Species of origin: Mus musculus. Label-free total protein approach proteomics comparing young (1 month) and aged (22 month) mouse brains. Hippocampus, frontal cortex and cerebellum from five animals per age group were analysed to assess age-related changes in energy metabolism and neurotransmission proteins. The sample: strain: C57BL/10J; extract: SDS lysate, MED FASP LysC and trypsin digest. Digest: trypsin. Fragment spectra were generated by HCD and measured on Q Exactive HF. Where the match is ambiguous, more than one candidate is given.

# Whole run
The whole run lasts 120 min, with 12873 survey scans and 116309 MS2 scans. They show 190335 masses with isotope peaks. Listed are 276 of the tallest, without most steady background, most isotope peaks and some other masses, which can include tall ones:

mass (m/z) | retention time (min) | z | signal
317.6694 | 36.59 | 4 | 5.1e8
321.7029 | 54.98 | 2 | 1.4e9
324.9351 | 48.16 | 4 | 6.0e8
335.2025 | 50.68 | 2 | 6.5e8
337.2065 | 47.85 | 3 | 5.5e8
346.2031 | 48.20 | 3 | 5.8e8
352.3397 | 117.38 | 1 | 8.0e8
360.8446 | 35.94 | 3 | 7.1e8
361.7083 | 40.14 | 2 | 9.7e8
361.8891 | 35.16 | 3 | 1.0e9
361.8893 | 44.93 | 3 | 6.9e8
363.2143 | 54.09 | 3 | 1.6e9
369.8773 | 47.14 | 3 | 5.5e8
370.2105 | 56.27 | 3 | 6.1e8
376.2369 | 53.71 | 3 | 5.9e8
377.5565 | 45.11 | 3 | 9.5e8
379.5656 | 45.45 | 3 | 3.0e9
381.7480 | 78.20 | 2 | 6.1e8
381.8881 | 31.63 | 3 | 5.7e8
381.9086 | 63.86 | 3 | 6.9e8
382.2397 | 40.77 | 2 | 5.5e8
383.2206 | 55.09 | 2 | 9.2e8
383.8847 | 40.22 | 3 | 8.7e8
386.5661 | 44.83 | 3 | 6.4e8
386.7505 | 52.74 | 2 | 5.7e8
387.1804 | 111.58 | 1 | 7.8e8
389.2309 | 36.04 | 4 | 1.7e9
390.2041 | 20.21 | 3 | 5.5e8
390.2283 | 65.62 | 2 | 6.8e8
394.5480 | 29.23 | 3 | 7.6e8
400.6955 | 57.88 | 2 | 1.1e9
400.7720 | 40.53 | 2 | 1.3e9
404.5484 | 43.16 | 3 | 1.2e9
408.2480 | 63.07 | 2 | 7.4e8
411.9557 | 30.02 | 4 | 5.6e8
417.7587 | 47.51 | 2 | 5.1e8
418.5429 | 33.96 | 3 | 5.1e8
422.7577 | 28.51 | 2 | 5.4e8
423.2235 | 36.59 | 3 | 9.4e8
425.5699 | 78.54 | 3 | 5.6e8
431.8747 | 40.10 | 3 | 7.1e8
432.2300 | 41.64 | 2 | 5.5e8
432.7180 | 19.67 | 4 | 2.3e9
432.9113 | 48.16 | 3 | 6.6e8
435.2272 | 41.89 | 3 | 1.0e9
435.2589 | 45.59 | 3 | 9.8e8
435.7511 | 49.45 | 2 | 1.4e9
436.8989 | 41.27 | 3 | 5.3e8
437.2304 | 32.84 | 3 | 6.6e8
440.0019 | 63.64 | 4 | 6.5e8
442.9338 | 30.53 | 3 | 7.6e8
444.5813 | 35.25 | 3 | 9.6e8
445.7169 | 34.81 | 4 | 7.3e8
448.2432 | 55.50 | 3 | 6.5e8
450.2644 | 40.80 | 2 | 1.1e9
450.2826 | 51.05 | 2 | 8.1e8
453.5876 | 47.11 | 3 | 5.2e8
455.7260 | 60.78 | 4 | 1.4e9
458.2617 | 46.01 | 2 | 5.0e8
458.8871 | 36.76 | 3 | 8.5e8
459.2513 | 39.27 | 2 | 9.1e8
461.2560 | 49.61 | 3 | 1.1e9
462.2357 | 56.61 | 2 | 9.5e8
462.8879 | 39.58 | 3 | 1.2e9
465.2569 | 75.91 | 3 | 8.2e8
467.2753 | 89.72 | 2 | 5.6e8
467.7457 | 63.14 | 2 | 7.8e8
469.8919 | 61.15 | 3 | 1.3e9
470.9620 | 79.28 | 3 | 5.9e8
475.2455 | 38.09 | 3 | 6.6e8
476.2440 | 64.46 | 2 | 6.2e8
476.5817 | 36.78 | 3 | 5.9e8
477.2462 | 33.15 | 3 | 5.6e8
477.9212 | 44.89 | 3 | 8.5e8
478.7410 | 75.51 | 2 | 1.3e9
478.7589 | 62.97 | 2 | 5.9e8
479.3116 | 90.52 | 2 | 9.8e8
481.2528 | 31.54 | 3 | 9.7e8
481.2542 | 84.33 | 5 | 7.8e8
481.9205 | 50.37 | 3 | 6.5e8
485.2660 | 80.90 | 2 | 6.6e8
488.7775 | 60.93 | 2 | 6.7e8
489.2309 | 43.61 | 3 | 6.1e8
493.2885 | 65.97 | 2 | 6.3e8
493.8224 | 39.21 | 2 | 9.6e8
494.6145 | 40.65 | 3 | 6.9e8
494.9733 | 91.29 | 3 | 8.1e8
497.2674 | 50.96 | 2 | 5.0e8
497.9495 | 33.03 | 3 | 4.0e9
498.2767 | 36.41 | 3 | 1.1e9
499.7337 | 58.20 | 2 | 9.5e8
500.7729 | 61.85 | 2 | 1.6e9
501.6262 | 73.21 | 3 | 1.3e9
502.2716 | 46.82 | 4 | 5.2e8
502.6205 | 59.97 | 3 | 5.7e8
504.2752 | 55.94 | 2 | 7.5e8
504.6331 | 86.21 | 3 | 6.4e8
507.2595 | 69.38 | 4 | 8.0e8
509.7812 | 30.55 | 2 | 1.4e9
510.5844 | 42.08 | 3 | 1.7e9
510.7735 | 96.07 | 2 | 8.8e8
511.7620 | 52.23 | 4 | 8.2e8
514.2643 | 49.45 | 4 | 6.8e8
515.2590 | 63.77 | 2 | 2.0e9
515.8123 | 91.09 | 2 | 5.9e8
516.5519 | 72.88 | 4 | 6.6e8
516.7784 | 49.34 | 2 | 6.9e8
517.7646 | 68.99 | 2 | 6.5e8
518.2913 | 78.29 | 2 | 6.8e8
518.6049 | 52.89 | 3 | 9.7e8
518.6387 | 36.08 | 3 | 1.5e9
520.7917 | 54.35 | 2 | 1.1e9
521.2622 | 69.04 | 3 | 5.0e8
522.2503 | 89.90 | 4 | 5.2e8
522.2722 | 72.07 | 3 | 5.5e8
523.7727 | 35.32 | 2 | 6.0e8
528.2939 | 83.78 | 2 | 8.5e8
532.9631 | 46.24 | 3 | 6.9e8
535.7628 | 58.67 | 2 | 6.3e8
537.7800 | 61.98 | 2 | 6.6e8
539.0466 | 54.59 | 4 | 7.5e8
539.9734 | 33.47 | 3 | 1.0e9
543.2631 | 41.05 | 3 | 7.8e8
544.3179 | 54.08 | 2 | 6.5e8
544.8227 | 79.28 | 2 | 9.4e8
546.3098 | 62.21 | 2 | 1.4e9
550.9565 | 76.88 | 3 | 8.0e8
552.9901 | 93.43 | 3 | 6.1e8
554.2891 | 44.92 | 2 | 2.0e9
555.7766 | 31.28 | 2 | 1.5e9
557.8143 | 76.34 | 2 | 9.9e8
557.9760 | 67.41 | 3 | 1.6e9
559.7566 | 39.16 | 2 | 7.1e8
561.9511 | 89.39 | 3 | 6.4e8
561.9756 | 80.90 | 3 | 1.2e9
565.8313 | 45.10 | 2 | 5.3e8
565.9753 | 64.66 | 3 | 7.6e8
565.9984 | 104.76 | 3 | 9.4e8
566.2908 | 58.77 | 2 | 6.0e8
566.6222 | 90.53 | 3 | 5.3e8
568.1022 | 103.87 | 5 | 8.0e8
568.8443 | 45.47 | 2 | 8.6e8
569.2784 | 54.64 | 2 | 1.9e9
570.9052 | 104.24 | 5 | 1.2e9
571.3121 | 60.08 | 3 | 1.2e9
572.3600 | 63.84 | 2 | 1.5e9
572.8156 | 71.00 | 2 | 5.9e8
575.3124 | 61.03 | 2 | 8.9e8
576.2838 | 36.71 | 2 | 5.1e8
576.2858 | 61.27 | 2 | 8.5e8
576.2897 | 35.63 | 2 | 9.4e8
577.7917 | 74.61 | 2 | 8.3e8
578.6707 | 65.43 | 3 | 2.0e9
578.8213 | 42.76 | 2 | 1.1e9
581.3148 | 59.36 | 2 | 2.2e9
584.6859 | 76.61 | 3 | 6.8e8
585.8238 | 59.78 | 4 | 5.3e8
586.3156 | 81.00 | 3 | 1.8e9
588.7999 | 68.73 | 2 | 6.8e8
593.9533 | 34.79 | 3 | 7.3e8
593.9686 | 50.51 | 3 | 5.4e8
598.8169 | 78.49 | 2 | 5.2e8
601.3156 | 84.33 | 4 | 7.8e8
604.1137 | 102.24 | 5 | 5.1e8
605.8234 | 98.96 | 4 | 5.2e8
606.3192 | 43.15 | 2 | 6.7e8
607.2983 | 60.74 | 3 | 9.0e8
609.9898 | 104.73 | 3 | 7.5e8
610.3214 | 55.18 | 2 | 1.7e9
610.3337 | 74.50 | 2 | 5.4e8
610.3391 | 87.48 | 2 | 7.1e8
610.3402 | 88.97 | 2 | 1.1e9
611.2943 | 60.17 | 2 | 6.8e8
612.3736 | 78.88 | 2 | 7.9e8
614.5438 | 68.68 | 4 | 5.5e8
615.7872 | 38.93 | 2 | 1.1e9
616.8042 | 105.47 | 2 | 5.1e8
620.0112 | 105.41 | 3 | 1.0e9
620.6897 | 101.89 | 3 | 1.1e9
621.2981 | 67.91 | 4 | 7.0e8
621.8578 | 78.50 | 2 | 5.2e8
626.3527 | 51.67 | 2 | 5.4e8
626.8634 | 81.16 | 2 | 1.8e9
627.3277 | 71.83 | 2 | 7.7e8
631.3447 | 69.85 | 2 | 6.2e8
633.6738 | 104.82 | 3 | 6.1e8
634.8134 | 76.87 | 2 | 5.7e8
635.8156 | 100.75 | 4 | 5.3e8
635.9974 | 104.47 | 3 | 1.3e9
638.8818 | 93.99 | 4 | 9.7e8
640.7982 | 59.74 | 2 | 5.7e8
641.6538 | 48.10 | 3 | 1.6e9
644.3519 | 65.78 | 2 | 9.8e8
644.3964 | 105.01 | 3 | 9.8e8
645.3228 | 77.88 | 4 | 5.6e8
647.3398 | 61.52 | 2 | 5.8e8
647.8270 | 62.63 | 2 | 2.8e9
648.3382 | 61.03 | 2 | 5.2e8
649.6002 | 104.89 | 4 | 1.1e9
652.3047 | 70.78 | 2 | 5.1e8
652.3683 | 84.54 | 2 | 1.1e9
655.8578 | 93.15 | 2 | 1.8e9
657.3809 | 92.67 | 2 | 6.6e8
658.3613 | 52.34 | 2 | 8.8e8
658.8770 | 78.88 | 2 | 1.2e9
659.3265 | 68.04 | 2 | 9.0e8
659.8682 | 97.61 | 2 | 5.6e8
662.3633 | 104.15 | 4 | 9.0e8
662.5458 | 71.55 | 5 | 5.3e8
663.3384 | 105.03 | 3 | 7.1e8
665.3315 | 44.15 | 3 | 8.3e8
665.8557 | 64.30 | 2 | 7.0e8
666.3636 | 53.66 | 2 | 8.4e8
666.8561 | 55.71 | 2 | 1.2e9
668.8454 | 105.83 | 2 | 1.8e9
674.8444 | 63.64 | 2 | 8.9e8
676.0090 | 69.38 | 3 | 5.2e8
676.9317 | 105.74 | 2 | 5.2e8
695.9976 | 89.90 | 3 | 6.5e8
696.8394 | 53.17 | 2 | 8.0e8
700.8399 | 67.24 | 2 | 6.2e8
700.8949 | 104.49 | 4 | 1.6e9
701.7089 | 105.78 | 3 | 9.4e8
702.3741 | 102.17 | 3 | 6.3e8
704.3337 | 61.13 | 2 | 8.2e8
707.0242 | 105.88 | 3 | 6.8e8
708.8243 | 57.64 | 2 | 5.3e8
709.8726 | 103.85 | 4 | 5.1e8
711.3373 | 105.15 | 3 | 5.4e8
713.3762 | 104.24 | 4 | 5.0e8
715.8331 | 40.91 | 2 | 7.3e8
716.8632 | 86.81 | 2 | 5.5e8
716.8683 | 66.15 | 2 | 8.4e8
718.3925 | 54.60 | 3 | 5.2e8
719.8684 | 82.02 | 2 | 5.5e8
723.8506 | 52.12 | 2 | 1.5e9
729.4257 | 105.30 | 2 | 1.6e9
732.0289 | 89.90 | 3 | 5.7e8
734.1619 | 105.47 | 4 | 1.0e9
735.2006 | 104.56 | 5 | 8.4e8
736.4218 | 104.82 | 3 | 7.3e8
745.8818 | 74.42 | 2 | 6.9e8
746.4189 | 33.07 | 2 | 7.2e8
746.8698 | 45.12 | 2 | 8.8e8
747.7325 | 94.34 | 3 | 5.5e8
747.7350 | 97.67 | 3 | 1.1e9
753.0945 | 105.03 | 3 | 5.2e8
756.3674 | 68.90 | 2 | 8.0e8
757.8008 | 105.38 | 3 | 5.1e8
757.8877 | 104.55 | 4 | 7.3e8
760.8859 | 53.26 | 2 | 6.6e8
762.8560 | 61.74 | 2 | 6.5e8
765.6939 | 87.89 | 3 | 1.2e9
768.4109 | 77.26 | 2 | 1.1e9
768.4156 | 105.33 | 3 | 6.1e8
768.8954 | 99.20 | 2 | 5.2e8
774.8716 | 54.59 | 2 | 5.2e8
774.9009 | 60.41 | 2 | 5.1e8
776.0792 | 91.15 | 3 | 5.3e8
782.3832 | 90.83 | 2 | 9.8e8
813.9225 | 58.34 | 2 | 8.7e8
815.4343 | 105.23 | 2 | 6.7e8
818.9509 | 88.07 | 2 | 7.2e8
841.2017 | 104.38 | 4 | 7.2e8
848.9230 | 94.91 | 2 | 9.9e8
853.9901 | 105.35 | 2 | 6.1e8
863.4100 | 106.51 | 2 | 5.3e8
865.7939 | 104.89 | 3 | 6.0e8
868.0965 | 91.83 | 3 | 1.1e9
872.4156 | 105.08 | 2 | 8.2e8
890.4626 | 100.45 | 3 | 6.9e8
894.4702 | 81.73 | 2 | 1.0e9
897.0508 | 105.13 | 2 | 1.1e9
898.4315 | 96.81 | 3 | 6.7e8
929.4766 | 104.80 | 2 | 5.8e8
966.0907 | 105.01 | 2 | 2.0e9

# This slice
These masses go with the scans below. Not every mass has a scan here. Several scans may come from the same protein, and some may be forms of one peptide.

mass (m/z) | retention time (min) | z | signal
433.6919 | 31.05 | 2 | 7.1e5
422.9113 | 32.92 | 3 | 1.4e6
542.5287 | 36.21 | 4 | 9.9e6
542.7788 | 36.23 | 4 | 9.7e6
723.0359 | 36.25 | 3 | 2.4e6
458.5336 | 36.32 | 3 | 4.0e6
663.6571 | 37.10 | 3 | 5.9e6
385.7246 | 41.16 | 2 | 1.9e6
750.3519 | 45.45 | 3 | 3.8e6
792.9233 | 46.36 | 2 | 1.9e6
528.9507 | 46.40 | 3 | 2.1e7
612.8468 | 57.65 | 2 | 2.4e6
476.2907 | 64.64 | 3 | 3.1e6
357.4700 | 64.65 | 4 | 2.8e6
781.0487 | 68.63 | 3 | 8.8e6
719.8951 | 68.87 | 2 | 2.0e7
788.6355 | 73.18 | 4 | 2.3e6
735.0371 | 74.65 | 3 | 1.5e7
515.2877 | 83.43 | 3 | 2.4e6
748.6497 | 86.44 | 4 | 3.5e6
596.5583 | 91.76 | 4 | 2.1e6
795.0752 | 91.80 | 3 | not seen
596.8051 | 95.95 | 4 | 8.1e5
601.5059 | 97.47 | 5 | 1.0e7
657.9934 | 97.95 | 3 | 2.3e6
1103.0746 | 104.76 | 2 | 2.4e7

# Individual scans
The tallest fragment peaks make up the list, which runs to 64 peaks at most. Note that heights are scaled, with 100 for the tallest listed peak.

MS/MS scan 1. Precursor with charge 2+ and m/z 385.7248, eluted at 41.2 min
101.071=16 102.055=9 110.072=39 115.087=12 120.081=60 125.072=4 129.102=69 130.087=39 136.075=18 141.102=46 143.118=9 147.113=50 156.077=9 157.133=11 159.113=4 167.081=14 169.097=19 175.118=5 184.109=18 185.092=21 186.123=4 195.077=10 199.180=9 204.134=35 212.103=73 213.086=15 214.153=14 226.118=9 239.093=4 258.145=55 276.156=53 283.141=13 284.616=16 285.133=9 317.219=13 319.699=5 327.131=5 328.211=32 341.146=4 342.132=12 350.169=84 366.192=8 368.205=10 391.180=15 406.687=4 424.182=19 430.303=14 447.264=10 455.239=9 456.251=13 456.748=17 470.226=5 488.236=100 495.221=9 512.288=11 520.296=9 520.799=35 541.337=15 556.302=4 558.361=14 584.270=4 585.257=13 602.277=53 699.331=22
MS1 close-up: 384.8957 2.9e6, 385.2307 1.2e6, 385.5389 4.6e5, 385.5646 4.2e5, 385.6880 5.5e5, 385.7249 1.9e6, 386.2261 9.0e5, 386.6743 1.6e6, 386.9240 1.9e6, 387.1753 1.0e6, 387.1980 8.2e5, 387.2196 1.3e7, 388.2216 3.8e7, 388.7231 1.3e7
Fragment assignments: y1+ +K = 147.11, y2+ +G = 204.13, y3+ +L = 317.22, y4+ +L = 430.30, y5+ +Q = 558.36, y6++ +P = 328.21, b2+ +DP = 213.09, b3+ +Q = 341.15, y1-H2O+ = 129.10, y1-NH3+ = 130.09, y2-H2O+ = 186.12, y5-NH3+ = 541.34, y6-NH3++ = 319.70, b2-H2O+ = 195.08, a2+ = 185.09, imm Q = 101.07
Top hit: DPQLLGK [confident]

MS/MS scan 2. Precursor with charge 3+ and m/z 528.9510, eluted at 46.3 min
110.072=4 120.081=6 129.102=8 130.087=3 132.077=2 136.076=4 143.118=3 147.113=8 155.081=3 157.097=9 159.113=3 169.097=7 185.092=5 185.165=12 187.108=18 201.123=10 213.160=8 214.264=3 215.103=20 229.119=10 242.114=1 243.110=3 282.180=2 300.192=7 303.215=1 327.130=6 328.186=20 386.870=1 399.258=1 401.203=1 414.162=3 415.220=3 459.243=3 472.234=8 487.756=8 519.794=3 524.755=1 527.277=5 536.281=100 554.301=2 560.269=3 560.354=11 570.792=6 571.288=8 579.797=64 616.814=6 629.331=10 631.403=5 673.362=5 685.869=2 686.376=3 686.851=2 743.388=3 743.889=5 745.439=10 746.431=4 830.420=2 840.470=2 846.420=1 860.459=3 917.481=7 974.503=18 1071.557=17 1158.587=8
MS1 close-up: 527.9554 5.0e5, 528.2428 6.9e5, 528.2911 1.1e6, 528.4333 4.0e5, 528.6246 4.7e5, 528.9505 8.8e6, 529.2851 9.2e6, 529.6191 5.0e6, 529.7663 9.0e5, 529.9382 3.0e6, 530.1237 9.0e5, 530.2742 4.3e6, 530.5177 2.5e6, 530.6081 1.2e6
Fragment assignments: y1+ +K = 147.11, y2+ +R = 303.22, y5+ +GSL = 560.35, y7+ +NA = 745.44, y8+ +D = 860.46, y9+ +G = 917.48, y9++ = 459.24, y10+ +G = 974.50, y10++ = 487.76, y11+ +P = 1071.56, y11++ = 536.28, y12+ +S = 1158.59, y12++ = 579.80, y13++ +V = 629.33, y14++ +I = 685.87, y15++ +D = 743.39, b2+ +VD = 215.10, b3+ +I = 328.19, y1-H2O+ = 129.10, y1-NH3+ = 130.09, y11-H2O++ = 527.28, y12-H2O++ = 570.79, y12-NH3++ = 571.29, a2+ = 187.11, a3+ = 300.19, int. PG = 155.08, int. SP-CO = 157.10, int. SP = 185.09, int. IV-CO = 185.17, int. SL = 201.12, int. IV = 213.16, int. DI = 229.12, int. SPG = 242.11, int. NAG = 243.11, int. PGGD = 327.13, int. DIVS = 415.22, y15++ isotope = 743.89
Top hit: VDIVSPGGDNAGSLRK [confident]

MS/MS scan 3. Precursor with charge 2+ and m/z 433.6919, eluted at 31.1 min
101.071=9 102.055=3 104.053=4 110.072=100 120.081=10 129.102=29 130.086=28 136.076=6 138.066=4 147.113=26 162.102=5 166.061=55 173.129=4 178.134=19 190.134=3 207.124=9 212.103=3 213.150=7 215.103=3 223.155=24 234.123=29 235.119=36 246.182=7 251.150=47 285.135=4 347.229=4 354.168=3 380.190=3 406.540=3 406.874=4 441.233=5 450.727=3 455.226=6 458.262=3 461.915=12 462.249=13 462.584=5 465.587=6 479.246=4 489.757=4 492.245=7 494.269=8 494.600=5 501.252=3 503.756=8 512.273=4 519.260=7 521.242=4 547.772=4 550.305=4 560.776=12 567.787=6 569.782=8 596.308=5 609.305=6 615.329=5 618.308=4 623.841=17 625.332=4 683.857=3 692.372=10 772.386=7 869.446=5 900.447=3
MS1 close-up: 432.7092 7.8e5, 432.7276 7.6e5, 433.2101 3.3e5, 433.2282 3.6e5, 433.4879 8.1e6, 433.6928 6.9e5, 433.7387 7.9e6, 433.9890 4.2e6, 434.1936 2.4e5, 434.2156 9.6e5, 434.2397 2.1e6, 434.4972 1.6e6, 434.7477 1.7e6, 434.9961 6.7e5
Fragment assignments: y1+ +K = 147.11, y5+ = 521.24, b2+ +VD = 215.10, y1-H2O+ = 129.10, y1-NH3+ = 130.09, imm M = 104.05
Top hit: VDMPCSSK [probable]

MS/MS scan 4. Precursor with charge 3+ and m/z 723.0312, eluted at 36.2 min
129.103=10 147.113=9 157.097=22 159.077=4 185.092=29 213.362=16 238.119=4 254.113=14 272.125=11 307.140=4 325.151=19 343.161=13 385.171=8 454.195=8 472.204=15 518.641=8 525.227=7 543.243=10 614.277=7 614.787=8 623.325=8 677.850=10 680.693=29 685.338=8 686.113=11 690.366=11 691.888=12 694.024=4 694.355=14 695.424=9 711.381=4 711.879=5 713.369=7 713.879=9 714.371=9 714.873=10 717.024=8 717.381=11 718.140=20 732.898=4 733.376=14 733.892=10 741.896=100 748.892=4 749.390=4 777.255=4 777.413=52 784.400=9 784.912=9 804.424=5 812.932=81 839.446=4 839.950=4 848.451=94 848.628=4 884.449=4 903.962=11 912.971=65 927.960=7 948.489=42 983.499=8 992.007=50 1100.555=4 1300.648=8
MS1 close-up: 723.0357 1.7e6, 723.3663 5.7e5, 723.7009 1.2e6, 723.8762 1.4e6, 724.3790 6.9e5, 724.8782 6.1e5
Fragment assignments: y1+ +K = 147.11, y13++ = 741.90, y14++ +A = 777.41, y15++ +A = 812.93, y16++ +A = 848.45, y17++ +E = 912.97, y18++ +A = 948.49, y19++ +S = 992.01, y20+++ +P = 694.02, b2+ +SP = 185.09, b3+ +S = 272.13, b4+ +A = 343.16, b5+ +E = 472.20, b6+ +A = 543.24, b7+ +A = 614.28, b15++ = 694.36, y1-H2O+ = 129.10, y13-NH3++ = 733.38, y15-NH3++ = 804.42, y16-H2O++ = 839.45, y17-H2O++ = 903.96, y19-NH3++ = 983.50, b3-H2O+ = 254.11, b4-H2O+ = 325.15, b5-H2O+ = 454.20, b6-H2O+ = 525.23, a2+ = 157.10, int. SA = 159.08, int. PSAE = 385.17, y16-H2O++ isotope = 839.95
Top hit: SPSAEAAAPPPGPRTRDNFTK [probable]

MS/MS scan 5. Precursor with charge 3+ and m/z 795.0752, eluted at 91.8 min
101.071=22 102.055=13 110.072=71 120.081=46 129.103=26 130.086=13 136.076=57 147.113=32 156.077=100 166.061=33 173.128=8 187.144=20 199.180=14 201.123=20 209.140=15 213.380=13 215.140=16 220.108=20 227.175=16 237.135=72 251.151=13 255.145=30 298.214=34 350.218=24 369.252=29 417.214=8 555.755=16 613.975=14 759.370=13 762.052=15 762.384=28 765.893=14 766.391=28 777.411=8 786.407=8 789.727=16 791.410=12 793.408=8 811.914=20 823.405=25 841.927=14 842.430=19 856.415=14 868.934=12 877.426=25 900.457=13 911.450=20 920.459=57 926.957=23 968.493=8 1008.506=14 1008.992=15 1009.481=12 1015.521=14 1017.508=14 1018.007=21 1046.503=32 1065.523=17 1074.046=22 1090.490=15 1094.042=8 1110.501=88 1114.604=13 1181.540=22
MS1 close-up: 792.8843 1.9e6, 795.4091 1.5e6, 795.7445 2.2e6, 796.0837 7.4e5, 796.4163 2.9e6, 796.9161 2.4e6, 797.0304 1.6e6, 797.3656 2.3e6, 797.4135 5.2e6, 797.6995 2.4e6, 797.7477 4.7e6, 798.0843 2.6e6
Fragment assignments: y1+ +H = 156.08, y2+ +V = 255.15, y18++ = 1017.51, y19++ +L = 1074.05, y20+++ +H = 762.05, b2+ +VH = 237.14, b3+ +L = 350.22, b15++ = 811.91, b16++ +M = 877.43, b17++ +V = 926.96, b18++ +Y = 1008.51, y18-NH3++ = 1008.99, y19-NH3++ = 1065.52, b16-NH3++ = 868.93, a2+ = 209.14, imm E = 102.06, imm H = 110.07, imm Y = 136.08, y20+++ isotope = 762.38, y18++ isotope = 1018.01
Top hit: VHLTENGLRTDIGDTMVYLVH [probable]

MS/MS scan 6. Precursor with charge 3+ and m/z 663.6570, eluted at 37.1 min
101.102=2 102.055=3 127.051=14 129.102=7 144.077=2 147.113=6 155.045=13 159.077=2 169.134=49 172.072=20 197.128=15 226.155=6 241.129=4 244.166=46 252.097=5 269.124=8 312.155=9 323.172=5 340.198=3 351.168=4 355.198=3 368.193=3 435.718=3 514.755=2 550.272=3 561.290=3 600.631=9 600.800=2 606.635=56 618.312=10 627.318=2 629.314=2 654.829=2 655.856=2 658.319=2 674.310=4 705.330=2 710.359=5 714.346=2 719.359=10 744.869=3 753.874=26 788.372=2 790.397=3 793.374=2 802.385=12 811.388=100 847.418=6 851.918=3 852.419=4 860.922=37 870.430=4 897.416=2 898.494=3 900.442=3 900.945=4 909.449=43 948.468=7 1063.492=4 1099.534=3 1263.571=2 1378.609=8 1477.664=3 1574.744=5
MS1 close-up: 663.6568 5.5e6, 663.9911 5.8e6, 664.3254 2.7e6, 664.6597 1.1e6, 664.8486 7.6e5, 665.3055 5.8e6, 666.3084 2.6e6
Fragment assignments: y1+ +K = 147.11, y2+ +P = 244.17, y5+ +STE = 561.29, y6+ +G = 618.31, y7+ +T = 719.36, y8+ +A = 790.40, y9+ +G = 847.42, y10+ +T = 948.47, y11+ +D = 1063.49, y14++ +TRV = 710.36, y15++ +S = 753.87, y16++ +N[Deamidated] = 811.39, y17++ +V = 860.92, y18++ +P = 909.45, y18+++ = 606.64, b2+ +GN = 172.07, b3+ +P = 269.12, b4+ +V = 368.19, y1-H2O+ = 129.10, y2-H2O+ = 226.16, y3-H2O+ = 355.20, y15-H2O++ = 744.87, y16-H2O++ = 802.39, y17-H2O++ = 851.92, y18-H2O++ = 900.44, b2-NH3+ = 155.05, b3-NH3+ = 252.10, b4-NH3+ = 351.17, a2+ = 144.08, a3+ = 241.13, a4+ = 340.20, int. TG = 159.08, int. PV-CO = 169.13, int. PV = 197.13, int. PVN[Deamidated] = 312.16, imm E = 102.06, y17-H2O++ isotope = 852.42, y18-H2O++ isotope = 900.95
Top hit: GNPVN[Deamidated]STRVDTGATGSTEPK [confident]

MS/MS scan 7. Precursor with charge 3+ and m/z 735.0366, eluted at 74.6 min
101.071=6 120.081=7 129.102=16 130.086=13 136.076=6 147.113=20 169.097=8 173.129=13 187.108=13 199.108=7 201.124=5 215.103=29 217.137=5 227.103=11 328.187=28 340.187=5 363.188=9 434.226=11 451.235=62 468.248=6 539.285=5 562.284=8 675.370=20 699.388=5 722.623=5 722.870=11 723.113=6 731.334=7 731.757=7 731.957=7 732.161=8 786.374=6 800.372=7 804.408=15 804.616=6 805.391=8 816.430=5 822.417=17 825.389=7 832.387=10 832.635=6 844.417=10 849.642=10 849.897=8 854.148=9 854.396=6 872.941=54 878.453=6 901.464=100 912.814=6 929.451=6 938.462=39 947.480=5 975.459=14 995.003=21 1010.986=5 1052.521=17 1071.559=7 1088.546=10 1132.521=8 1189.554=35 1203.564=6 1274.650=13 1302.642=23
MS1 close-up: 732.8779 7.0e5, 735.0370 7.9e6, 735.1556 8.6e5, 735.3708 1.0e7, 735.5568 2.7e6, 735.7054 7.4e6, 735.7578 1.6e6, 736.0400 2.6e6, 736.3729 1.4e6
Fragment assignments: y1+ +K = 147.11, y3+ +SE = 363.19, y4+ +A = 434.23, y5+ +Q = 562.28, y6+ +L = 675.37, y7+ +E = 804.41, y8+ +P = 901.46, y8++ = 451.24, y15++ = 822.42, y16++ +T = 872.94, y17++ +M = 938.46, y18++ +L = 995.00, y19++ +D = 1052.52, b2+ +VD = 215.10, b3+ +L = 328.19, b10+ = 1132.52, b11+ +G = 1189.55, b12+ +I = 1302.64, y1-H2O+ = 129.10, y1-NH3+ = 130.09, y17-H2O++ = 929.45, a2+ = 187.11, a12+ = 1274.65, int. PE-CO = 199.11, int. PE = 227.10, int. IPE = 340.19, int. PELQ = 468.25, int. PELQA = 539.29, imm Q = 101.07
Top hit: VDLMTSERAEGIPELQASEK [confident]

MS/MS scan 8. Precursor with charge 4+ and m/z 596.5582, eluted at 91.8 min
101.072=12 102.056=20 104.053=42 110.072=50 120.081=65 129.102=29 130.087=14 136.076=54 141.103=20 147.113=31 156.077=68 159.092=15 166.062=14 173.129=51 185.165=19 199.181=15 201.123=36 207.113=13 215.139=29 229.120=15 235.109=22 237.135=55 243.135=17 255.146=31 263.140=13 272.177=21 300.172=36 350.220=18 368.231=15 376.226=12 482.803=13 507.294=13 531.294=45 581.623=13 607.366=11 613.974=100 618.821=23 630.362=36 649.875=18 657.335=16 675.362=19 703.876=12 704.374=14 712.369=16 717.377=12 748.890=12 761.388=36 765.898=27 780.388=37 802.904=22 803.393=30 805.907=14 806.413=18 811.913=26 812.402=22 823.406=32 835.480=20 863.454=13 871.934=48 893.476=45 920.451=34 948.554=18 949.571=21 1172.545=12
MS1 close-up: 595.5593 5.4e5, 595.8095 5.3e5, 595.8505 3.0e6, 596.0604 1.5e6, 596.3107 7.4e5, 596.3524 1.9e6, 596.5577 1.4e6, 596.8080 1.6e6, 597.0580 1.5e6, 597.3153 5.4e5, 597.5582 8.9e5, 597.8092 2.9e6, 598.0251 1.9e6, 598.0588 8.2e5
Same neutral mass as scan 5, at another charge and at about the same time. Recurring here: scan 5's b2+, b3+, b15++, y1+ and y2+.
Fragment assignments: y1+ +H = 156.08, y2+ +V = 255.15, y3+ +L = 368.23, y4+ +Y = 531.29, y5+ +V = 630.36, b2+ +VH = 237.14, b3+ +L = 350.22, b11++ = 618.82, b12++ +I = 675.36, b13++ +G = 703.88, b15++ +DT = 811.91, b15-H2O++ = 802.90, b15-NH3++ = 803.39, int. VYL = 376.23, imm E = 102.06, imm M = 104.05, imm H = 110.07, imm Y = 136.08, b13++ isotope = 704.37
Top hit: VHLTENGLRTDIGDTMVYLVH [confident]

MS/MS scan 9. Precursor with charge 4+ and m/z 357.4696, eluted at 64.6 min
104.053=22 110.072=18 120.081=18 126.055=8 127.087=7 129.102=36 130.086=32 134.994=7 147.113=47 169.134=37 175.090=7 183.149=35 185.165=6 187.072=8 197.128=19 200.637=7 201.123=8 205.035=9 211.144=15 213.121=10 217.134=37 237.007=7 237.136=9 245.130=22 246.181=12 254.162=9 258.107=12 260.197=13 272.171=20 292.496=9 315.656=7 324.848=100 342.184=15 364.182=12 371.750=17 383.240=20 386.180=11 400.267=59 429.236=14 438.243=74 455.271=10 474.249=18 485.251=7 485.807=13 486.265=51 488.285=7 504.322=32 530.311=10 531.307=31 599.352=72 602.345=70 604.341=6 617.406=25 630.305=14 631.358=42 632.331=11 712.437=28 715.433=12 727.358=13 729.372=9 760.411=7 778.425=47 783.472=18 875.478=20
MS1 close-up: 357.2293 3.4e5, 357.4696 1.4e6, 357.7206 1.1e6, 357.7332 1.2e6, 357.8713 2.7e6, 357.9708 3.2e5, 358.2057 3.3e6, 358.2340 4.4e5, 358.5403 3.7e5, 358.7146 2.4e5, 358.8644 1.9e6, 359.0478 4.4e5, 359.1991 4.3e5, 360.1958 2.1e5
Fragment assignments: y1+ +K = 147.11, y3+ +PR = 400.27, y3++ = 200.64, y4+ +M = 531.31, y5+ +A = 602.35, y6+ +L = 715.43, b5+ = 599.35, b6+ +I = 712.44, y1-H2O+ = 129.10, y1-NH3+ = 130.09, y3-NH3+ = 383.24, b2-H2O+ = 197.13, int. TRLD = 486.27, imm M = 104.05
Top hit: LTRLDILAMPRK [confident]
Probably co-isolated: VPPFTFHVK, charge 3, m/z 357.87; its peaks: y2+ = 246.18, y4+ = 530.31, y5+ = 631.36, y6+ = 778.43, y7+ = 875.48

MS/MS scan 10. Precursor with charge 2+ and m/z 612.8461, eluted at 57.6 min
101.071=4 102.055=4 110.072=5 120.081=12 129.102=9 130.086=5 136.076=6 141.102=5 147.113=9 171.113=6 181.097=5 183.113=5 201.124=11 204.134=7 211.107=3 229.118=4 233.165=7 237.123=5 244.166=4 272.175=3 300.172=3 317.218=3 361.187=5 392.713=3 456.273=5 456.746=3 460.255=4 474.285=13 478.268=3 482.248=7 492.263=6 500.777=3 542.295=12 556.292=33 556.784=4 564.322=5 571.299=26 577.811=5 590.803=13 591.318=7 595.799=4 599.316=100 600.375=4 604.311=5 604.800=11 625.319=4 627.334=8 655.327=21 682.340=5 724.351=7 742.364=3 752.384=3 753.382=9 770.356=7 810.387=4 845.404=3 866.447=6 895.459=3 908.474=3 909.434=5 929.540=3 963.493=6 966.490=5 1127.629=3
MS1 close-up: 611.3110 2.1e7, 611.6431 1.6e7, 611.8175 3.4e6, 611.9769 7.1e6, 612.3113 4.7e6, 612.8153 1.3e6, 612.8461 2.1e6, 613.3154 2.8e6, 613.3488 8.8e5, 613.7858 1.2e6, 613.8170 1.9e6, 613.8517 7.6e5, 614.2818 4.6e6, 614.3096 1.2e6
Fragment assignments: y1+ +K = 147.11, y2+ +G = 204.13, y3+ +L = 317.22, y6+ +PVS = 600.38, y11+ = 1127.63, y11++ = 564.32, b6+ = 625.32, b9+ +PVS = 908.47, y1-H2O+ = 129.10, y1-NH3+ = 130.09, b5-H2O+ = 478.27, imm E = 102.06
Top hit: PPTTVEPVSLGK [probable]

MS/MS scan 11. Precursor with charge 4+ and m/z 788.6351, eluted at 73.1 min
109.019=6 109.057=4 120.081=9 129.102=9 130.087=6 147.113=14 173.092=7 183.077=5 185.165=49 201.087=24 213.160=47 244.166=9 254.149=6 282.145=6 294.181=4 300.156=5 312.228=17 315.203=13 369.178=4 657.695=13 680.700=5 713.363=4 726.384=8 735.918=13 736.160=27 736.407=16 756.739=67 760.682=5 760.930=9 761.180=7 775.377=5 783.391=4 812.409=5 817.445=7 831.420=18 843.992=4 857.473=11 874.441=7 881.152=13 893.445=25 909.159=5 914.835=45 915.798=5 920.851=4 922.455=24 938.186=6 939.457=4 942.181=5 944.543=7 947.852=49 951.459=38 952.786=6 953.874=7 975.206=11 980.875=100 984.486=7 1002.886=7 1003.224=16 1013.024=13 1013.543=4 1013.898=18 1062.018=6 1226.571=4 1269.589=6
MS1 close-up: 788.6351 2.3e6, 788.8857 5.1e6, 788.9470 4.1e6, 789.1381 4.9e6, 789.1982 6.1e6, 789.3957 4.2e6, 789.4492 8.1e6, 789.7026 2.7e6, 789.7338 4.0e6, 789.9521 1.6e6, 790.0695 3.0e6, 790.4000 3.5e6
Fragment assignments: y1+ +K = 147.11, y3+ +PA = 315.20, y23+++ = 812.41, y24+++ +G = 831.42, y25+++ +E = 874.44, y26+++ +G = 893.45, y27+++ +S = 922.46, y28+++ +S = 951.46, y29+++ +V = 984.49, b2+ +EA = 201.09, b3+ +V = 300.16, y1-H2O+ = 129.10, y1-NH3+ = 130.09, b2-H2O+ = 183.08, b3-H2O+ = 282.15, b4-H2O+ = 369.18, a2+ = 173.09, imm F = 120.08
Top hit: EAVSSGEGGSVSVRMAETVSARQPEGMFPAK [probable]

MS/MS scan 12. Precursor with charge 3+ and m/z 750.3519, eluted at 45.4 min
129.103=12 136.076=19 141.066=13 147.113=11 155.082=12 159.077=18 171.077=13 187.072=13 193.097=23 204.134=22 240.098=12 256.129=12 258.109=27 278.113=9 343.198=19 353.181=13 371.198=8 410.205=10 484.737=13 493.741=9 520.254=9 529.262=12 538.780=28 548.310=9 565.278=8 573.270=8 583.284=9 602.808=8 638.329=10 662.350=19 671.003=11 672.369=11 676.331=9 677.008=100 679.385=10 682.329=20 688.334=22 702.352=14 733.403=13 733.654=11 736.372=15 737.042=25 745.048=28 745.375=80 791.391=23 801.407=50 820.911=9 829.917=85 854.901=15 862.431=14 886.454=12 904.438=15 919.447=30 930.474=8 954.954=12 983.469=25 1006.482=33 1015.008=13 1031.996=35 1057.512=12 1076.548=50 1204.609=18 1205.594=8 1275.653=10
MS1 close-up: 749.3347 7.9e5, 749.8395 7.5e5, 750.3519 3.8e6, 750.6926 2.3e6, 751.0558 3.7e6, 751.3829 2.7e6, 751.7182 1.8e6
Fragment assignments: y1+ +K = 147.11, y2+ +G = 204.13, y6+ = 548.31, y7+ +N = 662.35, y8+ +E = 791.39, y9+ +A = 862.43, y10+ +G = 919.45, y11+ +S = 1006.48, y18++ = 854.90, y19++ +V = 904.44, y20++ +T = 954.95, y21++ +G = 983.47, y22++ +P = 1032.00, y22+++ = 688.33, b2+ +GE = 187.07, b10++ = 484.74, y1-H2O+ = 129.10, b8-H2O+ = 736.37, a2+ = 159.08, a3+ = 256.13, int. GAE-H2O = 240.10, int. GAE = 258.11
Top hit: GEPGTVGRVDCTASGAENSGSLGK [confident]

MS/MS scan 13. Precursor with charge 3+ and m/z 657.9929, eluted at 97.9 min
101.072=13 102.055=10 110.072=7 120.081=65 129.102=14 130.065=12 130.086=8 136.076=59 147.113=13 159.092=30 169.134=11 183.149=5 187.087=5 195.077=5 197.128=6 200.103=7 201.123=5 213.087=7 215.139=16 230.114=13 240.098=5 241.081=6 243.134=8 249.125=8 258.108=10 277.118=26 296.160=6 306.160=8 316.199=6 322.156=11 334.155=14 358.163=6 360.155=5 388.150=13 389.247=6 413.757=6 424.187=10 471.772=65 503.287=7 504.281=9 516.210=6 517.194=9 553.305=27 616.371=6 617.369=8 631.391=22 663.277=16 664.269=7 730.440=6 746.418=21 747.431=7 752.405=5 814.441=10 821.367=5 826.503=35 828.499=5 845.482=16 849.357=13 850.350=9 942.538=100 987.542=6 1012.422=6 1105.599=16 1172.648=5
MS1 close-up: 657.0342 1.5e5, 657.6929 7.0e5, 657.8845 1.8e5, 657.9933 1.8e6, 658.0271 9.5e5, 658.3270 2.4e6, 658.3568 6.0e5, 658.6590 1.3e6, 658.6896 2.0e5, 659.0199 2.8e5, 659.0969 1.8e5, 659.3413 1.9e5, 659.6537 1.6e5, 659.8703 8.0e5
Fragment assignments: y1+ +K = 147.11, y6+ = 631.39, y6++ = 316.20, y7+ +D = 746.42, y8+ +V = 845.48, y9+ +P = 942.54, y9++ = 471.77, y10+ +Y = 1105.60, y10++ = 553.31, b2+ +QE = 258.11, y1-H2O+ = 129.10, y1-NH3+ = 130.09, b2-H2O+ = 240.10, b2-NH3+ = 241.08, b3-NH3+ = 388.15, b4-H2O+ = 516.21, b4-NH3+ = 517.19, b5-H2O+ = 663.28, b5-NH3+ = 664.27, b6-H2O+ = 849.36, b6-NH3+ = 850.35, b7-H2O+ = 1012.42, a1+ = 101.07, a2+ = 230.11, int. PV-CO = 169.13, int. PV = 197.13, int. EF-CO = 249.13, int. EF = 277.12, int. FW-CO = 306.16, int. FW = 334.16, int. FEF = 424.19, imm E = 102.06, imm F = 120.08, imm Y = 136.08, imm W = 159.09
Top hit: QEFEFWYPVDLRASGK [probable]

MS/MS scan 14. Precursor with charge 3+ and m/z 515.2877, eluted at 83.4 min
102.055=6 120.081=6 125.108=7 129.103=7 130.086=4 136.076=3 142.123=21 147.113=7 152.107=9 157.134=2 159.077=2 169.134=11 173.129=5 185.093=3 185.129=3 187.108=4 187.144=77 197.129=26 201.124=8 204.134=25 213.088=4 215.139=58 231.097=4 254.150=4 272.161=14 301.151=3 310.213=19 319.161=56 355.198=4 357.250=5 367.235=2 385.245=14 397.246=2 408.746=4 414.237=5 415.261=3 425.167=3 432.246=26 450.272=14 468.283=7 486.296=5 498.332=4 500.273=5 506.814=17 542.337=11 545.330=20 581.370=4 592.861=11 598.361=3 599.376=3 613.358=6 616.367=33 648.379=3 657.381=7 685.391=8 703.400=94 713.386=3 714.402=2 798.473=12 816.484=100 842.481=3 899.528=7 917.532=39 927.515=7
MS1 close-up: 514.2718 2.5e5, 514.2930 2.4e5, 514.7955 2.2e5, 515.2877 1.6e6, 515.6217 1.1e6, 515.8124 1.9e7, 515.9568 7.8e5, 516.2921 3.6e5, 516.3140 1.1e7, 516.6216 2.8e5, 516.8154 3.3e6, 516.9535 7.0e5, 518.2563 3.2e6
Fragment assignments: y8+ = 899.53, y8++ = 450.27, y9++ +L = 506.81, y10++ +A = 542.34, y11++ +T = 592.86, y12++ +E = 657.38, b2+ +ET = 231.10, y12-H2O++ = 648.38, b2-H2O+ = 213.09, a1+ = 102.06
Top hit: ETETALAALEARLR [probable]
Probably co-isolated: LTLSALLDGK, charge 2, m/z 515.81; its peaks: y1+ = 147.11, y2+ = 204.13, b2+ = 215.14, y3+ = 319.16, y4+ = 432.25, y5+ = 545.33, b6+ = 599.38, y6+ = 616.37, y7+ = 703.40, y8+ = 816.48, y9+ = 917.53

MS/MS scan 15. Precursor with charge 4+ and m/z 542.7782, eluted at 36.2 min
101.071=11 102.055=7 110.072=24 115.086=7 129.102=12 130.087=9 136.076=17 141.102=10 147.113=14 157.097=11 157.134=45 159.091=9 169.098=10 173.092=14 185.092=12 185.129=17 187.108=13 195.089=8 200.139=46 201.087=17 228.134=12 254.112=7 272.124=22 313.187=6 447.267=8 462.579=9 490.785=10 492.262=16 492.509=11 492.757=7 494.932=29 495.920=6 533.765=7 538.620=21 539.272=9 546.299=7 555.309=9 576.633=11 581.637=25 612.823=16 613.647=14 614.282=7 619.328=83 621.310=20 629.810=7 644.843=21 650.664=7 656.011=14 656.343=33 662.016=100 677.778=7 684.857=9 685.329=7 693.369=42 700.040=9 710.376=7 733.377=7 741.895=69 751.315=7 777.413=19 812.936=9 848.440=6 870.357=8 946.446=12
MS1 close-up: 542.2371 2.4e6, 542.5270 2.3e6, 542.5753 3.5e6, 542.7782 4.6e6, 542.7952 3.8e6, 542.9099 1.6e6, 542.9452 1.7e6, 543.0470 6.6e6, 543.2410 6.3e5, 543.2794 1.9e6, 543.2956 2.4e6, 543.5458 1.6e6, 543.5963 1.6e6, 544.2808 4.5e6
Fragment assignments: y1+ +K = 147.11, y11++ = 644.84, y12++ +P = 693.37, y12+++ = 462.58, y13++ +P = 741.90, y13+++ = 494.93, y14++ +A = 777.41, y15++ +A = 812.94, b2+ +SP = 185.09, b3+ +S = 272.12, b7+ = 614.28, y1-H2O+ = 129.10, y1-NH3+ = 130.09, y12-NH3++ = 684.86, y13-NH3++ = 733.38, b3-H2O+ = 254.11, a2+ = 157.10, imm E = 102.06
Top hit: SPSAEAAAPPPGPRTRDNFTK via the M+1 peak [probable]

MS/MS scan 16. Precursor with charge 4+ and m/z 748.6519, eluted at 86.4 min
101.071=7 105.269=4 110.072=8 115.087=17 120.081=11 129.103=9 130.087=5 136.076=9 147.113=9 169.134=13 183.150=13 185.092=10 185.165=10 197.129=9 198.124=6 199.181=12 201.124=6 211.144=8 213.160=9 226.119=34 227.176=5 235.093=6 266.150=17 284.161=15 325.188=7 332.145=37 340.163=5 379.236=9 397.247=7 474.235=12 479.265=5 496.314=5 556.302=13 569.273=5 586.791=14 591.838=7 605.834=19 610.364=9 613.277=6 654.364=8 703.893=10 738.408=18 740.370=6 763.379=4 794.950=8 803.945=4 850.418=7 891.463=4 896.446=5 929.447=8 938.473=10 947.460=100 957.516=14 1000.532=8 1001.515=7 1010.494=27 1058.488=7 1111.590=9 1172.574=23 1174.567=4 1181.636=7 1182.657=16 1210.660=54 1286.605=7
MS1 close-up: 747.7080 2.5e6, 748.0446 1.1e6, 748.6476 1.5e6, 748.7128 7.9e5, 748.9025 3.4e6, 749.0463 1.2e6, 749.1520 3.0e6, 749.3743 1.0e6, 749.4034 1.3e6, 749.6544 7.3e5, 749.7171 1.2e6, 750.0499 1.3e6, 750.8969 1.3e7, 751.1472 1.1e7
Fragment assignments: y1+ +K = 147.11, y6+++ = 226.12, y7+ +S = 763.38, y9+ +PS = 947.46, y9++ = 474.24, y11+ +PQ = 1172.57, y11++ = 586.79, y12+ +N = 1286.61, y17++ = 891.46, b2+ +PL = 211.14, b3+ +N = 325.19, b8+ = 957.52, b8++ = 479.27, b10+ +PG = 1111.59, b10++ = 556.30, b11+ +V = 1210.66, b11++ = 605.83, b12++ +P = 654.36, b13++ +V = 703.89, b15++ +SL = 803.95, y1-H2O+ = 129.10, y1-NH3+ = 130.09, y9-H2O+ = 929.45, y10-NH3+ = 1058.49, b14-H2O++ = 738.41, b15-H2O++ = 794.95, a2+ = 183.15, int. VP-CO = 169.13, int. PS = 185.09, int. LV-CO = 185.17, int. VP = 197.13, int. SL = 201.12, int. LV = 213.16, int. PVS-H2O = 266.15, int. PVS = 284.16, int. NPQ = 340.16, int. PVSL = 397.25, int. PVSLV = 496.31, int. PSSGHF = 613.28, imm Q = 101.07, imm H = 110.07, imm F = 120.08
Top hit: PLNVFRTEPGVPVSLVNPQPSSGHFSTK [confident]

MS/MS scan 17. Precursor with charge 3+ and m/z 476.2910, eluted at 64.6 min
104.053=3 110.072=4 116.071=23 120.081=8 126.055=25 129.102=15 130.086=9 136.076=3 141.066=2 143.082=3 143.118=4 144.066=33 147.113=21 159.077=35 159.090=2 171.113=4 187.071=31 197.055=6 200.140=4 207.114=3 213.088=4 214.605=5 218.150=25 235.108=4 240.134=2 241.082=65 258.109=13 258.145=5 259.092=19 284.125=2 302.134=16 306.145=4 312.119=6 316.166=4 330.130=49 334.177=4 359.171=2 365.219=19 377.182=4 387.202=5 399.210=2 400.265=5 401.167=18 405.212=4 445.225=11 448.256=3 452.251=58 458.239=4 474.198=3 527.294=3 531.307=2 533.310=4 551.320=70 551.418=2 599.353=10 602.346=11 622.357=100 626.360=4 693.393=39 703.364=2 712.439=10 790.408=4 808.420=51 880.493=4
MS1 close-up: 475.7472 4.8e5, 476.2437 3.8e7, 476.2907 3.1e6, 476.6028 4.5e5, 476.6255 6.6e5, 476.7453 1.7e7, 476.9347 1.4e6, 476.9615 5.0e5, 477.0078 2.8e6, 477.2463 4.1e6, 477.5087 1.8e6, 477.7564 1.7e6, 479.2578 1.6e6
Same neutral mass as scan 9, in a different charge state and at about the same time. The peaks in common include scan 9's b5+, b6+, y1+, y3+, y4+ and y5+.
Fragment assignments: y1+ +K = 147.11, y3+ +PR = 400.27, y4+ +M = 531.31, y5+ +A = 602.35, b5+ = 599.35, b6+ +I = 712.44, y1-H2O+ = 129.10, y1-NH3+ = 130.09, imm M = 104.05
Top hit: LTRLDILAMPRK [probable]

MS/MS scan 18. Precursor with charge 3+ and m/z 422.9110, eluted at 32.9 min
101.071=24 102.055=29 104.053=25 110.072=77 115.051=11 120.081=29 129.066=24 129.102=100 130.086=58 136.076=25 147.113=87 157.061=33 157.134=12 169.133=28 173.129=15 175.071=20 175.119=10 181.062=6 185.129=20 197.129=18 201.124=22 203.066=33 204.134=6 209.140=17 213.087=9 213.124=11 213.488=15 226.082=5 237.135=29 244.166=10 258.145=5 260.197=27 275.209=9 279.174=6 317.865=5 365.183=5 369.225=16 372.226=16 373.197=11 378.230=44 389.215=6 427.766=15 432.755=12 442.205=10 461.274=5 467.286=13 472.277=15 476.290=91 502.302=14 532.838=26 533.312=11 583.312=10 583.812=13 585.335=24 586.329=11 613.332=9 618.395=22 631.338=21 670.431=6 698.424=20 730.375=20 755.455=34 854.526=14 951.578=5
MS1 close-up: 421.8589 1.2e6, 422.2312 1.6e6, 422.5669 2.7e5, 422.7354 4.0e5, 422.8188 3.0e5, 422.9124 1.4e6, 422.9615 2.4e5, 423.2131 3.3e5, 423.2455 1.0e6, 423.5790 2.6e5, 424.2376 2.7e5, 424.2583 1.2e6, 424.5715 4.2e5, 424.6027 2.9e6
Fragment assignments: y1+ +K = 147.11, y2+ +L = 260.20, y5+ +TRT = 618.40, y6+ +H = 755.46, y6++ = 378.23, y7+ +V = 854.53, y7++ = 427.77, y8+ +P = 951.58, y8++ = 476.29, y8+++ = 317.87, y9++ +L = 532.84, b2+ +SD = 203.07, y1-H2O+ = 129.10, y1-NH3+ = 130.09, y6-H2O++ = 369.23, y8-H2O++ = 467.29, a2+ = 175.07, int. PV-CO = 169.13, int. PV = 197.13, int. VH-CO = 209.14, int. VH = 237.14, imm H = 110.07
Top hit: SDLPVHTRTLK [confident]

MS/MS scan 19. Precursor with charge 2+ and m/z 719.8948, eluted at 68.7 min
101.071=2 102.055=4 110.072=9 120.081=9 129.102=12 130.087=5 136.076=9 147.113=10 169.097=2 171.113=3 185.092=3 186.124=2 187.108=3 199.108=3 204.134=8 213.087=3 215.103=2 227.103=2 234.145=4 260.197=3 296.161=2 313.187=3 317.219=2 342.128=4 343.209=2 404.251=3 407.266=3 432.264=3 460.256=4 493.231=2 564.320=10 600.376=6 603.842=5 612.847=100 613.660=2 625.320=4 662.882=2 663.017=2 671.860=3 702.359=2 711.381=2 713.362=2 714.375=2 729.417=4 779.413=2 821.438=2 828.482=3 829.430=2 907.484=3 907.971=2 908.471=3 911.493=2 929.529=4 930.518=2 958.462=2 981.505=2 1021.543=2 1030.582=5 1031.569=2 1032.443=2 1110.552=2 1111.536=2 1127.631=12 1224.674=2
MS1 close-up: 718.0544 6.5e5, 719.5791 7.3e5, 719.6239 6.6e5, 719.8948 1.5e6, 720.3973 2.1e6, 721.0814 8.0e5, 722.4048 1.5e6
Against scan 10, this peptide measures about 214.10 Da heavier. Shared peaks include scan 10's y1+, y2+, y3+, y6+, y11+ and y11++.
Fragment assignments: y1+ +K = 147.11, y2+ +G = 204.13, y3+ +L = 317.22, y4+ +S = 404.25, y6+ +PV = 600.38, y7+ +E = 729.42, y8+ +V = 828.48, y9+ +T = 929.53, y10+ +T = 1030.58, y11+ +P = 1127.63, y11++ = 564.32, y12+ +P = 1224.67, y12++ = 612.85, b2+ +VD = 215.10, y1-H2O+ = 129.10, y1-NH3+ = 130.09, y2-H2O+ = 186.12, y12-H2O++ = 603.84, a2+ = 187.11, p-NH3++ = 711.38, int. LG = 171.11, int. DP-CO = 185.09, int. PT = 199.11, int. DP = 213.09, int. EP = 227.10, int. PPT = 296.16, int. PPTTVE = 625.32, imm E = 102.06
Top hit: VDPPTTVEPVSLGK [confident]

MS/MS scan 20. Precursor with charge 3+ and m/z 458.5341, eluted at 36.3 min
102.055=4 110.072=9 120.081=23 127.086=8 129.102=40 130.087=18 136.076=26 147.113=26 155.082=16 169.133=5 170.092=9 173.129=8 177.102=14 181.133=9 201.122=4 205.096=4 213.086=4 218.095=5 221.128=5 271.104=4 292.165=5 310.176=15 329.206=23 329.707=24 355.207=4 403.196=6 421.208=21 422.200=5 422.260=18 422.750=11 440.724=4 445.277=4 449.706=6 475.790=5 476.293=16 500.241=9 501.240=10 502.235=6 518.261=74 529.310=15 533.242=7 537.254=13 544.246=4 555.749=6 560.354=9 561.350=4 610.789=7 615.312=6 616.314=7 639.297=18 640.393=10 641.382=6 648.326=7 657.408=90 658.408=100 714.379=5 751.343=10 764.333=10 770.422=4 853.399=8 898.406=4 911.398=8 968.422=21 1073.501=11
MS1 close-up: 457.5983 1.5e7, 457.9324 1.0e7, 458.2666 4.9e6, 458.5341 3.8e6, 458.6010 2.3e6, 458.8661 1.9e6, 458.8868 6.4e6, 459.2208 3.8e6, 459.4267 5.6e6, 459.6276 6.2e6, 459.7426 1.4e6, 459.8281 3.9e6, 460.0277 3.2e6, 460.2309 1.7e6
Fragment assignments: y1+ +K = 147.11, y5+ = 648.33, y6+ +C = 751.34, y7+ +F = 898.41, y7++ = 449.71, y8++ +T = 500.24, y1-H2O+ = 129.10, y1-NH3+ = 130.09, y9-H2O++ = 555.75, a2+ = 218.10, imm E = 102.06, imm F = 120.08
Top hit: NMETFCEESRK [probable]
Probably co-isolated: KYEPPVPTRVGK, charge 3, m/z 457.60; its peaks: b2+ = 292.17, b3+ = 421.21, b4+ = 518.26, y5+ = 560.35, b5+ = 615.31, y6+ = 657.41, b6+ = 714.38

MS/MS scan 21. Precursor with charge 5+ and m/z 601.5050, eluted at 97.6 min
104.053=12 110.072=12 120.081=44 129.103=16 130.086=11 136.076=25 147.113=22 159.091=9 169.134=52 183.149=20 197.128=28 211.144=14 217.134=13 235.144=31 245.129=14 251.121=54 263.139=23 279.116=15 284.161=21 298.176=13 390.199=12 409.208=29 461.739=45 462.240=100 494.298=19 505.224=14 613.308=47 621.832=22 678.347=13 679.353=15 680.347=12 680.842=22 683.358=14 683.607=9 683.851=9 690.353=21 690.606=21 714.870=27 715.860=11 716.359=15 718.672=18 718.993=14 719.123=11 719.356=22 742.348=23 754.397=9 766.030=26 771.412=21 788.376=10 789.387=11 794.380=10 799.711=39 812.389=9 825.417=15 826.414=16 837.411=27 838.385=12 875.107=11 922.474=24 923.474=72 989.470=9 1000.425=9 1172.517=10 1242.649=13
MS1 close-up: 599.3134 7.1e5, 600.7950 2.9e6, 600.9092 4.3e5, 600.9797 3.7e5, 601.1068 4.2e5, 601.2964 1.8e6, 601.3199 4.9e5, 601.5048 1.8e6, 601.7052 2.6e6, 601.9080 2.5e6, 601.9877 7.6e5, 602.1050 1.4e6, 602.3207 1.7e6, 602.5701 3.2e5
Fragment assignments: none
Top hit: none found

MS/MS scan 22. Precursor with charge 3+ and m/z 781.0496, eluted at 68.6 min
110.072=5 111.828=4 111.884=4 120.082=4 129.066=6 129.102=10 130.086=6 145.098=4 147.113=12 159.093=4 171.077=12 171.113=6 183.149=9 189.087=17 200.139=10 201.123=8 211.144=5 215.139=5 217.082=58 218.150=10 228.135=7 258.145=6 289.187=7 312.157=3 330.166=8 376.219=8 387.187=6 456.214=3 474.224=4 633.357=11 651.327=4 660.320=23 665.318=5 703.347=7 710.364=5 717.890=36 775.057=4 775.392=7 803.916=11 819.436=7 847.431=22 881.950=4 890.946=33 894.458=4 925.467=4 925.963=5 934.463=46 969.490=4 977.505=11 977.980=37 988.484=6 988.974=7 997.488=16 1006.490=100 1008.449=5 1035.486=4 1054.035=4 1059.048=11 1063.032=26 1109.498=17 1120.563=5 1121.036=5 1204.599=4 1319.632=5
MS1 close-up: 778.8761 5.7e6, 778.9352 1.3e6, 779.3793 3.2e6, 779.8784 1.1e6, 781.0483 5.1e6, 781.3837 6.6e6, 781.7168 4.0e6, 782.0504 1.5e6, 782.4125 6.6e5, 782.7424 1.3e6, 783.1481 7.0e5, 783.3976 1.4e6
Fragment assignments: y1+ +K = 147.11, y2+ +A = 218.15, y3+ +A = 289.19, y3++ = 145.10, y4+ +S = 376.22, y7+ +GSL = 633.36, y8+ +W = 819.44, y10+ +GT = 977.51, y14++ = 717.89, y16++ +GD = 803.92, y17++ +S = 847.43, y18++ +S = 890.95, y19++ +S = 934.46, y20++ +S = 977.98, y21++ +G = 1006.49, y22++ +L = 1063.03, b2+ +TD = 217.08, b3+ +L = 330.17, b4+ +G = 387.19, b5+ +S = 474.22, y1-H2O+ = 129.10, y1-NH3+ = 130.09, y2-H2O+ = 200.14, y2-NH3+ = 201.12, y21-H2O++ = 997.49, y22-H2O++ = 1054.04, b3-H2O+ = 312.16, b5-H2O+ = 456.21, a2+ = 189.09, int. LG = 171.11, int. LGS = 258.15, imm W = 159.09
Top hit: TDLGSSSSGDTRSLGTWGSLSAAK [confident]

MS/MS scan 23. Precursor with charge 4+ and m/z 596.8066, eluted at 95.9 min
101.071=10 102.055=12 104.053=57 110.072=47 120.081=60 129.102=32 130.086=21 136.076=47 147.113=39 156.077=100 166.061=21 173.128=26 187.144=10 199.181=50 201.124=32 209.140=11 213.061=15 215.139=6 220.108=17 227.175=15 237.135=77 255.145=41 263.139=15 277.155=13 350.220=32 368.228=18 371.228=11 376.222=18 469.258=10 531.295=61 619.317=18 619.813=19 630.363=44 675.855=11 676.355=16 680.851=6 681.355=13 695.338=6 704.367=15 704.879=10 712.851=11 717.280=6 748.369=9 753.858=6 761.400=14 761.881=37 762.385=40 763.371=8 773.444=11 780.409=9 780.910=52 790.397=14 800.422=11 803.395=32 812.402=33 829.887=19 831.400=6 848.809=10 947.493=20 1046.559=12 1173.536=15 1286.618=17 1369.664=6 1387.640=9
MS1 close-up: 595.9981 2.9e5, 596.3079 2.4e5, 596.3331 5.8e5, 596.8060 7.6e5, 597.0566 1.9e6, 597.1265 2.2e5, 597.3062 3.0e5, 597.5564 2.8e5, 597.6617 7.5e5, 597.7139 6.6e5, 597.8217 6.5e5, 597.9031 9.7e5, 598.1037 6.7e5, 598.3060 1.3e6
Compared with scan 5, this peptide measures about 0.99 Da heavier. Shared peaks include that scan's b2+, b3+, y1+ and y2+. Moved by the same mass, divided by the ion's charge: scan 5's b15++ to 812.40, y20+++ to 762.39.
Fragment assignments: y1+ +H = 156.08, y2+ +V = 255.15, y3+ +L = 368.23, y4+ +Y = 531.30, y5+ +V = 630.36, y6+ +M = 761.40, y20+++ = 762.39, b2+ +VH = 237.14, b3+ +L = 350.22, b6+ +TEN[Deamidated] = 695.34, b11++ = 619.32, b12++ +I = 675.86, b13++ +G = 704.37, b14++ +D = 761.88, b15++ +T = 812.40, b15-H2O++ = 803.40, a2+ = 209.14, int. LT-CO = 187.14, int. LT = 215.14, int. VY = 263.14, int. YL = 277.16, int. VYL = 376.22, imm E = 102.06, imm M = 104.05, imm H = 110.07, imm Y = 136.08, b11++ isotope = 619.81, b12++ isotope = 676.36
Top hit: VHLTEN[Deamidated]GLRTDIGDTMVYLVH [probable]

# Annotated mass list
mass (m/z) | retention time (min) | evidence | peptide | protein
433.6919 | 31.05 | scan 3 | VDMPCSSK | Gprin1
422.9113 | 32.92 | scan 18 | SDLPVHTRTLK | Cep170b
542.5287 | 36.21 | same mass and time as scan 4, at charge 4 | SPSAEAAAPPPGPRTRDNFTK | Gprin1
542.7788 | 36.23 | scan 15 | SPSAEAAAPPPGPRTRDNFTK via the M+1 peak | Gprin1
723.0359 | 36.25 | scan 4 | SPSAEAAAPPPGPRTRDNFTK | Gprin1
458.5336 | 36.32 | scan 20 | NMETFCEESRK | Lars1
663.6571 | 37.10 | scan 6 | GNPVN[Deamidated]STRVDTGATGSTEPK | Gprin1
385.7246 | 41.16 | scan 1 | DPQLLGK | Gprin1 (or a close relative)
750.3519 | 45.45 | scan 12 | GEPGTVGRVDCTASGAENSGSLGK | Gprin1
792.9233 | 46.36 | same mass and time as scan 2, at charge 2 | VDIVSPGGDNAGSLRK | Gprin1
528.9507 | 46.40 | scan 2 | VDIVSPGGDNAGSLRK | Gprin1
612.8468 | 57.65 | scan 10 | PPTTVEPVSLGK | Gprin1
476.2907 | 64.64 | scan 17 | LTRLDILAMPRK | Cep170b
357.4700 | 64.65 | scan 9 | LTRLDILAMPRK | Cep170b
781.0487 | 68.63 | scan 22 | TDLGSSSSGDTRSLGTWGSLSAAK | Gprin1
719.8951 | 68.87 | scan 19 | VDPPTTVEPVSLGK | Gprin1
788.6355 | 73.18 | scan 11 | EAVSSGEGGSVSVRMAETVSARQPEGMFPAK | Gprin1
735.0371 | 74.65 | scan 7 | VDLMTSERAEGIPELQASEK | Gprin1
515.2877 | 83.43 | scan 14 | ETETALAALEARLR | Cep170b
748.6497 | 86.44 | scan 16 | PLNVFRTEPGVPVSLVNPQPSSGHFSTK | Lars1
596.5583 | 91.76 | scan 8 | VHLTENGLRTDIGDTMVYLVH | Lars1
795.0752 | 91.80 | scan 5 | VHLTENGLRTDIGDTMVYLVH | Lars1
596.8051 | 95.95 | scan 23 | VHLTEN[Deamidated]GLRTDIGDTMVYLVH | Lars1
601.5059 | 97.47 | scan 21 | unknown | -
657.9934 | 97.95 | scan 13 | QEFEFWYPVDLRASGK | Lars1
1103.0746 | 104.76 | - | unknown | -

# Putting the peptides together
- Scans 1, 2, 3, 4, 6, 7, 10, 11, 12, 15, 19 and 22: 11 peptides of G protein-regulated inducer of neurite outgrowth 1 (Gprin1, Q3UNH4). These scans cover residues 146-193, 304-310, 312-342, 428-451, 523-562, 602-615 and 691-711 of its 932 residues. 1 of the peptides could also come from a close relative.
- Scans 5, 8, 13, 16, 20 and 23: 4 peptides of Leucine--tRNA ligase, cytoplasmic (Lars1, Q8BMJ2). These scans cover residues 551-561, 662-677, 1059-1086 and 1158-1178 of its 1178 residues.
- Scans 9, 14, 17 and 18: 3 peptides of Centrosomal protein of 170 kDa protein B (Cep170b, Q80U49). These scans cover residues 340-350, 910-923 and 1151-1162 of its 1574 residues.